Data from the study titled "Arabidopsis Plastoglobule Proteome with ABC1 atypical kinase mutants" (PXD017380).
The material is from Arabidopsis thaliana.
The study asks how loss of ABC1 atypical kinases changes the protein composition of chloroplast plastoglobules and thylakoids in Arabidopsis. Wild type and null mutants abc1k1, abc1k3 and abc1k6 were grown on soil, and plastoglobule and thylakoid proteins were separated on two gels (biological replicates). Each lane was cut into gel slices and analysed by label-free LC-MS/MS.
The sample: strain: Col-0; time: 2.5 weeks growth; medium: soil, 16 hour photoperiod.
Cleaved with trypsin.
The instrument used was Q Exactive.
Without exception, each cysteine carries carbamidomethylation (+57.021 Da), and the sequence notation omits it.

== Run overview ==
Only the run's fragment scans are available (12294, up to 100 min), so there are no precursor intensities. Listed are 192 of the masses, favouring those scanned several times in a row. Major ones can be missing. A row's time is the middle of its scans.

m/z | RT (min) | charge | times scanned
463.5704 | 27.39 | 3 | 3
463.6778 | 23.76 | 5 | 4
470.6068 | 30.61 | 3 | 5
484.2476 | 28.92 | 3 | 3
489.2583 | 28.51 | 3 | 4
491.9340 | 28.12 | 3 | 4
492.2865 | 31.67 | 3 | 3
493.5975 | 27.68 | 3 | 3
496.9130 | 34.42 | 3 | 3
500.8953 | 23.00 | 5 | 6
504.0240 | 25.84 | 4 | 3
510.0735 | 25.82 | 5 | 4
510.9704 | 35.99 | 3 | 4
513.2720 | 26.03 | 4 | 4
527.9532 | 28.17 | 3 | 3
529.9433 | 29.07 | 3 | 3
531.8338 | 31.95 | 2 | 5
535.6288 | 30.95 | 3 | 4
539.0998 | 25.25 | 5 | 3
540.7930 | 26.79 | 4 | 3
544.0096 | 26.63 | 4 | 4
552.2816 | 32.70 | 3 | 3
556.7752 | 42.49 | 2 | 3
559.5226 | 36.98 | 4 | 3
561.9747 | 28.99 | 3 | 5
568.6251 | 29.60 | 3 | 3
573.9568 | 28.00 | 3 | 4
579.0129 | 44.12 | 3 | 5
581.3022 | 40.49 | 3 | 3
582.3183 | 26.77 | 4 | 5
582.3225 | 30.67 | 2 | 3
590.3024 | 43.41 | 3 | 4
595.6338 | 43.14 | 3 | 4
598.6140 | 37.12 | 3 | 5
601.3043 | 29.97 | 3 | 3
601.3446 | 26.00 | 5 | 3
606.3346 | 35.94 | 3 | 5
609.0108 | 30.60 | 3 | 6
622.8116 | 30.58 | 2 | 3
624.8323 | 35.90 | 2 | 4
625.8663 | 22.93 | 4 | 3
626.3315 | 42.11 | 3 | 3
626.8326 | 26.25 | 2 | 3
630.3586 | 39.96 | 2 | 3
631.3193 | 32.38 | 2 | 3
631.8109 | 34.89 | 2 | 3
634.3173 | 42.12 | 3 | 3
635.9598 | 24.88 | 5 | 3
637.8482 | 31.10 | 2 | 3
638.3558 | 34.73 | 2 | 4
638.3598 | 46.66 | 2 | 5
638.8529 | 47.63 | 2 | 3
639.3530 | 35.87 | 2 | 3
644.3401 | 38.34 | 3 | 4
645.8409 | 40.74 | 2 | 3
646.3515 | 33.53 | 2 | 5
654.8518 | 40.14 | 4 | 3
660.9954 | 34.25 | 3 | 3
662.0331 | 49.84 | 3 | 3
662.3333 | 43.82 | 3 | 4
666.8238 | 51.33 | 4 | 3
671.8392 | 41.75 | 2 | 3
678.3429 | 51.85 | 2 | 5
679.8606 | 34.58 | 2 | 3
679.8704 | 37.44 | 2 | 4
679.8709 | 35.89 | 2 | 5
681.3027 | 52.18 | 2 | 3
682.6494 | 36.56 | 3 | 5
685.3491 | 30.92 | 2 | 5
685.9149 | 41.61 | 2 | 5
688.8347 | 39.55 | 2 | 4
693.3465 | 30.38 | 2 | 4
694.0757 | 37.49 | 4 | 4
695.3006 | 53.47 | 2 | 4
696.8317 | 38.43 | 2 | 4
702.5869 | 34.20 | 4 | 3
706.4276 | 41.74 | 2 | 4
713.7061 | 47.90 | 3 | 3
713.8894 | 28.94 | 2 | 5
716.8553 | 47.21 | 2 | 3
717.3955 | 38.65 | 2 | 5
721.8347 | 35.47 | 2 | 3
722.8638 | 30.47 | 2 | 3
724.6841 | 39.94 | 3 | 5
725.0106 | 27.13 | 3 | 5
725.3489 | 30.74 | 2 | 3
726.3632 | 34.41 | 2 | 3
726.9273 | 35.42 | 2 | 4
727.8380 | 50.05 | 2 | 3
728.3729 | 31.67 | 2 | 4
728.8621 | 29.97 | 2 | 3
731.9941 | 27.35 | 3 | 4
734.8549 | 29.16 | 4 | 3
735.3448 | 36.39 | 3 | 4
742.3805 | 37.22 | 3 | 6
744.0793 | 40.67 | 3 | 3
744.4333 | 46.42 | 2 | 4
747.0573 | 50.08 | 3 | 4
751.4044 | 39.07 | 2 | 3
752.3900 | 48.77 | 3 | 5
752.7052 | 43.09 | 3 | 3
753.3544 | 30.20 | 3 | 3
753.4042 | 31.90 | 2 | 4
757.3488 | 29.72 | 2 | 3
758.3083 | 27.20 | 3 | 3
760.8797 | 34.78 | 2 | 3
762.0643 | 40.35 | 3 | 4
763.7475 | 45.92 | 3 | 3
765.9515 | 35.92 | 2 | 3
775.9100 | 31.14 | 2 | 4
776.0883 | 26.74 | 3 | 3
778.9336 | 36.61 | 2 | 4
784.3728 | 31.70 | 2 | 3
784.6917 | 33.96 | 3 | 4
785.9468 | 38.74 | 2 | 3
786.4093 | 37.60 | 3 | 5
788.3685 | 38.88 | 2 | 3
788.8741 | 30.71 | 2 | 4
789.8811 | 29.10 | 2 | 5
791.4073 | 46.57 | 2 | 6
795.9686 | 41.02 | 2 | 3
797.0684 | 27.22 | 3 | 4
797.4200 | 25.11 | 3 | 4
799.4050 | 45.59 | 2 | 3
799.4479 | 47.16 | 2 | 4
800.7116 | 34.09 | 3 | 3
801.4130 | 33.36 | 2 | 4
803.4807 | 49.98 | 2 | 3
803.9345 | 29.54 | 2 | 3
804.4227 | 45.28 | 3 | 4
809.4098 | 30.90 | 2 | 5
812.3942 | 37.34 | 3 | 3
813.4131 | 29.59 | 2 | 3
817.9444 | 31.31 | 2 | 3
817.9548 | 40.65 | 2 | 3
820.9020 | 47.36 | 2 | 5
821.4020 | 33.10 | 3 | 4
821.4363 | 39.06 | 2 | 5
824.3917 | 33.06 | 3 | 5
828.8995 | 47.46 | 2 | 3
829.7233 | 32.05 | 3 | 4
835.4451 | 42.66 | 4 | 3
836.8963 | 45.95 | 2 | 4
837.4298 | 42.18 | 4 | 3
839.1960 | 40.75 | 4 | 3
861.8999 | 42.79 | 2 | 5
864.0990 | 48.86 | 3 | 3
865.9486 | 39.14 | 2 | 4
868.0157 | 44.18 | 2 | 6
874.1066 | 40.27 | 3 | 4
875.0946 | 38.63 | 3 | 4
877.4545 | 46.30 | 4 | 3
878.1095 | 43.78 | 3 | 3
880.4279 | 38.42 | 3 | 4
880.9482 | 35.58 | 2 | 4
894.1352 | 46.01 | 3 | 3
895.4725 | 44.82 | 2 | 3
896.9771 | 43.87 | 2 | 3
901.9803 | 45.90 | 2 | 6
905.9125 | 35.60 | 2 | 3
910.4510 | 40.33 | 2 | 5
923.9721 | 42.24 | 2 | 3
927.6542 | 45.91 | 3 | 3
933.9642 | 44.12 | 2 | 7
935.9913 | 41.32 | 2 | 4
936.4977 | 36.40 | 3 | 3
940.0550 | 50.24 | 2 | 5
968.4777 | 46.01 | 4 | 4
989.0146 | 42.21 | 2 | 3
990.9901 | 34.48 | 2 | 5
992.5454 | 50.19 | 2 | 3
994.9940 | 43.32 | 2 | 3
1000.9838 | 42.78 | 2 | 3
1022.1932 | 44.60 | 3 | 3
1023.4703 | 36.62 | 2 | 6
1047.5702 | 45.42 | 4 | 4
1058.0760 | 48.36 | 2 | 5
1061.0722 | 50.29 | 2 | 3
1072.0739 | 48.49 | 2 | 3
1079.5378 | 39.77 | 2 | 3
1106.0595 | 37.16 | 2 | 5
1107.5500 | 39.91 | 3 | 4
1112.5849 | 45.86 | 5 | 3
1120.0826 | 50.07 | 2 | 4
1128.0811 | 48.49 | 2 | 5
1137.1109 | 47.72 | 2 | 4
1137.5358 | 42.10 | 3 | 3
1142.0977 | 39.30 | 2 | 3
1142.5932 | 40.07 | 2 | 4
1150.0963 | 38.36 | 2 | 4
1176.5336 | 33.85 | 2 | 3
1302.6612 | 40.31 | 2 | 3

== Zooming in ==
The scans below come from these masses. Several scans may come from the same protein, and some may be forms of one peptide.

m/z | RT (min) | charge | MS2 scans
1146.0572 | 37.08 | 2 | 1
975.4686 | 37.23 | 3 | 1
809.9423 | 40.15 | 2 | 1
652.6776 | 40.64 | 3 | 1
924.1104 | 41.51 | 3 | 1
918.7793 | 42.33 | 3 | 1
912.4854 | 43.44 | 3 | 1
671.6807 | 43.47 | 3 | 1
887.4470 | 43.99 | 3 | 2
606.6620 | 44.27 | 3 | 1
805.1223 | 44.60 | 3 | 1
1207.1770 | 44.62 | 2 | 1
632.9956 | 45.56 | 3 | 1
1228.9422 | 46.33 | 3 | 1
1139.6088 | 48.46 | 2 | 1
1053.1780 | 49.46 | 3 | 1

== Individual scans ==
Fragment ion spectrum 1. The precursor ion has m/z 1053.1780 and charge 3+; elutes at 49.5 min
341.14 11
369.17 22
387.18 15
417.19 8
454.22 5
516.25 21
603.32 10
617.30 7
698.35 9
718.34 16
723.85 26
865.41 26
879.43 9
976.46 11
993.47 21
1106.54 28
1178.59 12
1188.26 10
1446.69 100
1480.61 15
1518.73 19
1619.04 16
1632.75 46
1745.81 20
Fragment matches:
603.32: y6
718.34: y7
865.41: y8
993.47: y9
1106.54: y10
1446.69: y13
723.85: y13++
1632.75: y15
1745.81: y16
387.18: b4
369.17: b4-H2O
516.25: b5-H2O
341.14: int. PNE
617.30: int. PGFVDT
Interpretation: DAVTFPGFVDTVYLDAPNELQFDNGLGDK [0.90]
Protein: glucose-6-phosphate 1-epimerase (At5g66530, Q9FJY6)

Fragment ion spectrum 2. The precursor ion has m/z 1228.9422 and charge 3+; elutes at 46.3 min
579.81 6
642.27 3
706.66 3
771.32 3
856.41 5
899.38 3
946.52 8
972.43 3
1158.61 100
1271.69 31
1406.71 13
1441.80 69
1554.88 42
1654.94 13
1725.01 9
Fragment matches:
946.52: y8
1158.61: y10
579.81: y10++
1271.69: y11
1441.80: y13
1554.88: y14
1725.01: y16
856.41: b9-H2O
Interpretation: VATEDASSLSTGDVADDYYAVLGLLPDATQEEIKK [0.60]
Protein: hypothetical protein (AXX17_At2g40150, A0A178VN99), if the peptide is right

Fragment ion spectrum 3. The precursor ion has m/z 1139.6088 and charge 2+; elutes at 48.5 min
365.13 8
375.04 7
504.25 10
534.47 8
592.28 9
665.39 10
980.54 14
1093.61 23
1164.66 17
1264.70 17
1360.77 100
Fragment matches:
665.39: y5
980.54: y8
1093.61: y9
1164.66: y10
1360.77: y12
Interpretation: VALFNSDGNPVAILSDIEIYK [0.90]
Protein: ATP sulfurylase 1, chloroplastic (APS1, Q9LIK9)

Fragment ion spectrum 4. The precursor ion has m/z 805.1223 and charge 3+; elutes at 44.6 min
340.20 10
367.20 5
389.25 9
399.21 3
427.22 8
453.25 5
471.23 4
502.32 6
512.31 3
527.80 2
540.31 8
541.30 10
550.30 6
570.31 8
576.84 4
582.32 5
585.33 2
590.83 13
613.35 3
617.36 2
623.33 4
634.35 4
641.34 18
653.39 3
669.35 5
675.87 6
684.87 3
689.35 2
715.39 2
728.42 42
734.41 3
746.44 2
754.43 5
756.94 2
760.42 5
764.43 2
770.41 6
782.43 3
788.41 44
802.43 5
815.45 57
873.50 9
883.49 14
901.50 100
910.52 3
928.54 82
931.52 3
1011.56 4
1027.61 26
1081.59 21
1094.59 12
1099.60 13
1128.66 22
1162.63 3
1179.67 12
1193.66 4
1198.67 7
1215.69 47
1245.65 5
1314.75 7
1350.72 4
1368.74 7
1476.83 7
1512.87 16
Fragment matches:
389.25: y3
502.32: y4
728.42: y6
815.45: y7
928.54: y8
1027.61: y9
1128.66: y10
1215.69: y11
1314.75: y12
1512.87: y14
756.94: y14++
471.23: b4
570.31: b5
641.34: b6
788.41: b7
901.50: b8
1099.60: b10
550.30: b10++
1198.67: b11
910.52: y8-H2O
623.33: b6-H2O
770.41: b7-H2O
883.49: b8-H2O
1081.59: b10-H2O
541.30: b10-H2O++
590.83: b11-H2O++
634.35: b12-H2O++
1368.74: b13-H2O
684.87: b13-H2O++
734.41: b14-H2O++
613.35: a6
760.42: a7
873.50: a8
427.22: int. LSPE
582.32: int. PEIIE
585.33: int. PTVSTV
Interpretation: FHSVVAFLPTVSTVLSPEIIEK [0.99]
Protein: ATP synthase subunit gamma, mitochondrial (ATPC, Q96250)

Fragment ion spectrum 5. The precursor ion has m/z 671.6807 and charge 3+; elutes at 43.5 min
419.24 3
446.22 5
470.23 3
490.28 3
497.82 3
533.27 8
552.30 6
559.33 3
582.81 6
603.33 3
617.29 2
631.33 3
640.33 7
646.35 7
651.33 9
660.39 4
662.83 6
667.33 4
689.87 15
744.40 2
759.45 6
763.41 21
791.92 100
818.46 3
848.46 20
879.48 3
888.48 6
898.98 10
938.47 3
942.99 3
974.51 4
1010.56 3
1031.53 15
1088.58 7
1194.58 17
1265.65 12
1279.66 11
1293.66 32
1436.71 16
Fragment matches:
552.30: y4
667.33: y5
938.47: y7
582.81: y9++
1279.66: y10
640.33: y10++
689.87: y11++
763.41: y12++
791.92: y13++
848.46: y14++
898.98: y15++
631.33: y10-H2O++
470.23: b5-H2O
617.29: b6-H2O
Interpretation: ESTLGFVDLLRDDYVE[Methyl]K [0.70] / ESTLGFVDLLRDD[Methyl]YVEK [0.05]
These differ only in where the modification sits.
Protein: Ribulose bisphosphate carboxylase large chain (rbcL, O03042), if the peptide is right

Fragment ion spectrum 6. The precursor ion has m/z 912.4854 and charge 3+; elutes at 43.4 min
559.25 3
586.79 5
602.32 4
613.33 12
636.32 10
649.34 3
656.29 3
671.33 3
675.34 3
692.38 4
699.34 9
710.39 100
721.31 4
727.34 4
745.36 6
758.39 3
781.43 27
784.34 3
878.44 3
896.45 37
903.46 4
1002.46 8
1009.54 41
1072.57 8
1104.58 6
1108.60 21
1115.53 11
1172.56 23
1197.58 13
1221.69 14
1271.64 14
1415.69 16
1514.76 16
Fragment matches:
613.33: y7
710.39: y8
781.43: y9
896.45: y10
1009.54: y11
1108.60: y12
1221.69: y13
559.25: b5
745.36: b7
1002.46: b9
1115.53: b10
1172.56: b11
1271.64: b12
1415.69: b14
1514.76: b15
692.38: y8-H2O
878.44: y10-H2O
727.34: b7-H2O
656.29: int. PDQSVE
Interpretation: FAPDQSVEQLGVSGVLVLDAPPSGPAGK [0.99]
Protein: Protease Do-like 1, chloroplastic (DEGP1, O22609)

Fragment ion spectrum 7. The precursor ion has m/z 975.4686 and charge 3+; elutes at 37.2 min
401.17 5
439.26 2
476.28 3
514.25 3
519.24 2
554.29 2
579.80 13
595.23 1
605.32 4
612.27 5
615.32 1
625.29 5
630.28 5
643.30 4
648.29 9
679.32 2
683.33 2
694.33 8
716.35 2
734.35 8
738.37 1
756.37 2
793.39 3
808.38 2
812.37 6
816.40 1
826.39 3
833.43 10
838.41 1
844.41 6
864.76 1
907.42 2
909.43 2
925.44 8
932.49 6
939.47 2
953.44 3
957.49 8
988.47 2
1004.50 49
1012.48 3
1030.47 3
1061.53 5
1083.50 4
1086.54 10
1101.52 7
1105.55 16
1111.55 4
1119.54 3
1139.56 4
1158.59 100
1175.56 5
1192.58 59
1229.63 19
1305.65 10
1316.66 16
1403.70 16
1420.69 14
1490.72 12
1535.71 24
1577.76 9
Fragment matches:
476.28: y4
605.32: y5
734.35: y6
833.43: y7
932.49: y8
1061.53: y9
1158.59: y10
579.80: y10++
1229.63: y11
615.32: y11++
1316.66: y12
1403.70: y13
1490.72: y14
1577.76: y15
519.24: b5
648.29: b6
844.41: b8
957.49: b9
1086.54: b10
716.35: y6-H2O
816.40: y7-NH3
630.28: b6-H2O
826.39: b8-H2O
939.47: b9-H2O
554.29: int. PEVVE
683.33: int. PEVVEE
Interpretation: STTTQEPVLESSSSSSSAPEVVEEEISK [0.99]
Protein: hypothetical protein (AN1_LOCUS17500, A0A654FMW9)

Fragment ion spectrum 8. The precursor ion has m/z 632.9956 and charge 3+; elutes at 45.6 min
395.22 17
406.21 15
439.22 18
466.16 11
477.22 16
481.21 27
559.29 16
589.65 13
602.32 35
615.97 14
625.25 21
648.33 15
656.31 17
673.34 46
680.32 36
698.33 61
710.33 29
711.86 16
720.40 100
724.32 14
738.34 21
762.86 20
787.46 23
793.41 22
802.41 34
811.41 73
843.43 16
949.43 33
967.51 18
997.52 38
Fragment matches:
698.33: y6
811.41: y7
406.21: y7++
997.52: y9
648.33: y12++
843.43: y15++
439.22: b4
673.34: b6
680.32: y6-H2O
793.41: y7-H2O
656.31: b6-NH3
559.29: int. PLNYA
Interpretation: NPLNYAQVSVLADDILK with an aluminium ion in place of three protons (+23.958 Da) (unlocalised) [0.40]
Protein: ATP synthase subunit gamma, mitochondrial (ATPC, Q96250), if the peptide is right

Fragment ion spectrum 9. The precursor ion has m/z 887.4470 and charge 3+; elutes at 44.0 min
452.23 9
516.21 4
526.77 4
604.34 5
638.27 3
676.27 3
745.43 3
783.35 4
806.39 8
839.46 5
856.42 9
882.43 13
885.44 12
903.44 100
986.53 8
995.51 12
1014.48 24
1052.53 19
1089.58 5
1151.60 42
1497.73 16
Fragment matches: none made
Interpretation: no confident match

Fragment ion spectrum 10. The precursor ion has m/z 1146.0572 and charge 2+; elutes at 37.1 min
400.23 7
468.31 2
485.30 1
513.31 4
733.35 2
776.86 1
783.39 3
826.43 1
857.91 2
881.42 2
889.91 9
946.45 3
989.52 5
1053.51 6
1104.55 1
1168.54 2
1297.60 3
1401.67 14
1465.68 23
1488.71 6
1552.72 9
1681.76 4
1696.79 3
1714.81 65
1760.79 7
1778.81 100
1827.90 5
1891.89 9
Fragment matches:
783.39: y6
1053.51: y9
1168.54: y10
1297.60: y11
1465.68: y13
733.35: y13++
1552.72: y14
776.86: y14++
1681.76: y15
1778.81: y16
889.91: y16++
1891.89: y17
946.45: y17++
400.23: b4
513.31: b5
826.43: b8
989.52: y9-CH4SO
1104.55: y10-CH4SO
1401.67: y13-CH4SO
1488.71: y14-CH4SO
1714.81: y16-CH4SO
1760.79: y16-H2O
857.91: y16-CH4SO++
1827.90: y17-CH4SO
Interpretation: SAIQLPESPAEDGNVGQM[Oxidation]LYR [0.90]
Protein: hypothetical protein (At1g52510, A0A178W824)

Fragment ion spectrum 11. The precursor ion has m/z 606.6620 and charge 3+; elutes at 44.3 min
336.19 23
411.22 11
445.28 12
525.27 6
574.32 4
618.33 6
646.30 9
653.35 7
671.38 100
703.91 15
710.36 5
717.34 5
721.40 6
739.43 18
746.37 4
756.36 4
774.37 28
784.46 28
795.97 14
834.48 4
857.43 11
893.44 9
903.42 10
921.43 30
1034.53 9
Fragment matches:
445.28: y4
574.32: y5
671.38: y6
336.19: y6++
784.46: y7
646.30: b6
717.34: b7
774.37: b8
921.43: b9
1034.53: b10
653.35: b7-CH4SO
710.36: b8-CH4SO
756.36: b8-H2O
857.43: b9-CH4SO
903.42: b9-H2O
746.37: a8
893.44: a9
525.27: int. PEALN
Interpretation: WAM[Oxidation]LGAAGFIIPEALNK [0.99]
Protein: Chlorophyll a-b binding protein CP26, chloroplastic (LHCB5, Q9XF89)

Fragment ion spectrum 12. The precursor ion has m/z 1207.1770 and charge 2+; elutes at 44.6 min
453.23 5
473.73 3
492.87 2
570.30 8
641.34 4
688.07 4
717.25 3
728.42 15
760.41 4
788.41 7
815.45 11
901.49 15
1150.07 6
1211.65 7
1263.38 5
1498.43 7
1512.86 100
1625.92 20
The same neutral mass as scan 4, at another charge and at about the same time. Shared peaks include that scan's b5, b6, b7, b8, y6, y7 and y14.
Fragment matches:
728.42: y6
815.45: y7
1512.86: y14
1625.92: y15
570.30: b5
641.34: b6
788.41: b7
901.49: b8
453.23: b4-H2O
760.41: a7
Interpretation: FHSVVAFLPTVSTVLSPEIIEK [0.90]
Protein: ATP synthase subunit gamma, mitochondrial (ATPC, Q96250)

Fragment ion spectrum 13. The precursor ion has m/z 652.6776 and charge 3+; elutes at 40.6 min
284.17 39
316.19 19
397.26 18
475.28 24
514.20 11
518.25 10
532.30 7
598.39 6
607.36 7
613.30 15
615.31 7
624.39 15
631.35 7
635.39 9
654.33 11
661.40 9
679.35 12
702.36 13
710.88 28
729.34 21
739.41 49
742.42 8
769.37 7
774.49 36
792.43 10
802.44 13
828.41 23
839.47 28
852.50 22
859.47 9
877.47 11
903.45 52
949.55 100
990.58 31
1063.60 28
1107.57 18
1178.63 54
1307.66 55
Fragment matches:
284.17: y2
397.26: y3
624.39: y5
739.41: y6
852.50: y7
949.55: y8
475.28: y8++
1063.60: y9
532.30: y9++
1178.63: y10
1307.66: y11
654.33: y11++
710.88: y12++
607.36: y5-NH3
702.36: y12-NH3++
518.25: b5-H2O
631.35: b6-H2O
Interpretation: AYTSLLEDNPLDQVIHK [0.99]
Protein: ER membrane protein complex subunit 2 (AT9943_LOCUS10125, A0A7G2EFN1)

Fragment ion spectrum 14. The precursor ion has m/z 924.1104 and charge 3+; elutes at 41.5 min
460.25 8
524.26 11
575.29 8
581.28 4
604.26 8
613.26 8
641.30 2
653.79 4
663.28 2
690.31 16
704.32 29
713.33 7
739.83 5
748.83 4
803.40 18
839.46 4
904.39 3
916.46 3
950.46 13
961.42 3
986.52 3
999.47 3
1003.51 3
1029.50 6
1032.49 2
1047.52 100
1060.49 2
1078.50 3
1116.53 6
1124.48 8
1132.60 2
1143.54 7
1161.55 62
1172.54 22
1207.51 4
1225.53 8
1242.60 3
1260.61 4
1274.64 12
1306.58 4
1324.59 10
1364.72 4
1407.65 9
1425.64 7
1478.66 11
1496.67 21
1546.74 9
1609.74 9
Fragment matches:
460.25: y4
575.29: y5
690.31: y6
803.40: y7
950.46: y8
1047.52: y9
524.26: y9++
1161.55: y10
581.28: y10++
1274.64: y11
904.39: b7
961.42: b8
1124.48: b9
1225.53: b10
613.26: b10++
1324.59: b11
1425.64: b12
713.33: b12++
1496.67: b13
748.83: b13++
1609.74: b14
1029.50: y9-H2O
1143.54: y10-H2O
1172.54: y21-NH3++
1207.51: b10-H2O
604.26: b10-H2O++
1306.58: b11-H2O
653.79: b11-H2O++
1407.65: b12-H2O
704.32: b12-H2O++
1478.66: b13-H2O
739.83: b13-H2O++
1032.49: b18-NH3++
Interpretation: M[Oxidation]VYDEIHGYTVTAINPFLDDSTPR [0.98]
Protein: hypothetical protein (AXX17_At2g40150, A0A178VN99)

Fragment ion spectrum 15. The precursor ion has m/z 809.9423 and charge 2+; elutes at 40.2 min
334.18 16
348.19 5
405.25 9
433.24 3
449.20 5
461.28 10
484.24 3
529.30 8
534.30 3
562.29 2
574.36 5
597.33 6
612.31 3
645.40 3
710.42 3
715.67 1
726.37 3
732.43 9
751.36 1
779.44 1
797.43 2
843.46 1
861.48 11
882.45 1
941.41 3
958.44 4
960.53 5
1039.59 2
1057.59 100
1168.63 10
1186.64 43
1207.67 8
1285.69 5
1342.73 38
Fragment matches:
348.19: y4
461.28: y5
574.36: y6
645.40: y7
732.43: y8
861.48: y9
960.53: y10
1057.59: y11
529.30: y11++
1186.64: y12
1285.69: y13
1342.73: y14
433.24: b4
562.29: b5
843.46: y9-H2O
1039.59: y11-H2O
1168.63: y12-H2O
405.25: a4
534.30: a5
449.20: int. YGVE
484.24: int. PVESA
597.33: int. PVESAI
Interpretation: LYGVEPVESAILSGGK [0.99]
Protein: Cysteine synthase 1 (OASA1, P47998)

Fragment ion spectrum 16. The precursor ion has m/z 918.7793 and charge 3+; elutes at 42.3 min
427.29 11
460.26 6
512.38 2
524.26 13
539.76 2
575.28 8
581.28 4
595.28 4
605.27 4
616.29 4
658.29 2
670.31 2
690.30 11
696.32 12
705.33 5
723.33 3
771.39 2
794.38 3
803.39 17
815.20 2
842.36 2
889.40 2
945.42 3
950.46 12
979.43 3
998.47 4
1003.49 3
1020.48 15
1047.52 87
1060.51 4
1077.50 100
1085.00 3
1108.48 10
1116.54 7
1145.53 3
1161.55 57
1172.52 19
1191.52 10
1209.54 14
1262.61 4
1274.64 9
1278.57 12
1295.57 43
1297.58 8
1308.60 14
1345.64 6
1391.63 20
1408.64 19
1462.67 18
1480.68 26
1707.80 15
Relative to scan 14, this peptide measures about 15.99 Da lighter. The peaks in common include that scan's y6, y7, y8, y9, y9++, y10, y10++ and y11. Moved by the same mass, divided by the ion's charge: that scan's b8 to 945.42, b9 to 1108.48, b10 to 1209.54, b10++ to 605.27, b11 to 1308.60.
Fragment matches:
460.26: y4
575.28: y5
690.30: y6
803.39: y7
950.46: y8
1047.52: y9
524.26: y9++
1161.55: y10
581.28: y10++
1274.64: y11
1262.61: y22++
945.42: b8
1108.48: b9
1209.54: b10
605.27: b10++
1308.60: b11
705.33: b12++
1480.68: b13
1707.80: b15
1191.52: b10-H2O
1391.63: b12-H2O
696.32: b12-H2O++
1462.67: b13-H2O
Interpretation: MVYDEIHGYTVTAINPFLDDSTPR [0.99]
Protein: hypothetical protein (AXX17_At2g40150, A0A178VN99)

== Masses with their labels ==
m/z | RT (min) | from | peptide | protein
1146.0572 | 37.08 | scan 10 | SAIQLPESPAEDGNVGQM[Oxidation]LYR | hypothetical protein (A0A178W824)
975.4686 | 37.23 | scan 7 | STTTQEPVLESSSSSSSAPEVVEEEISK | hypothetical protein (A0A654FMW9)
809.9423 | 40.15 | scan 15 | LYGVEPVESAILSGGK | OASA1
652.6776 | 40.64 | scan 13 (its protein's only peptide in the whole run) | AYTSLLEDNPLDQVIHK | ER membrane protein complex subunit 2 (A0A7G2EFN1) (rests on one peptide)
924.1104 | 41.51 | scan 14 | M[Oxidation]VYDEIHGYTVTAINPFLDDSTPR | hypothetical protein (A0A178VN99)
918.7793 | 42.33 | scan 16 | MVYDEIHGYTVTAINPFLDDSTPR | hypothetical protein (A0A178VN99)
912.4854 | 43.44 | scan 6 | FAPDQSVEQLGVSGVLVLDAPPSGPAGK | DEGP1
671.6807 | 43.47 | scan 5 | ESTLGFVDLLRDDYVE[Methyl]K (uncertain) | rbcL, if the peptide is right
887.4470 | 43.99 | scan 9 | unknown | -
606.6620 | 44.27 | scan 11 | WAM[Oxidation]LGAAGFIIPEALNK | LHCB5
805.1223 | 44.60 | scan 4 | FHSVVAFLPTVSTVLSPEIIEK | ATPC
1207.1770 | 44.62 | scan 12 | FHSVVAFLPTVSTVLSPEIIEK | ATPC
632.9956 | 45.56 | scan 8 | NPLNYAQVSVLADDILK with an aluminium ion in place of three protons (+23.958 Da); the site is not settled (only a guess) | ATPC, if the peptide is right
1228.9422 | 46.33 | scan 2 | VATEDASSLSTGDVADDYYAVLGLLPDATQEEIKK (uncertain) | hypothetical protein (A0A178VN99), if the peptide is right
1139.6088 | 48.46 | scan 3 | VALFNSDGNPVAILSDIEIYK | APS1
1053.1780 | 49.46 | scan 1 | DAVTFPGFVDTVYLDAPNELQFDNGLGDK | glucose-6-phosphate 1-epimerase (Q9FJY6)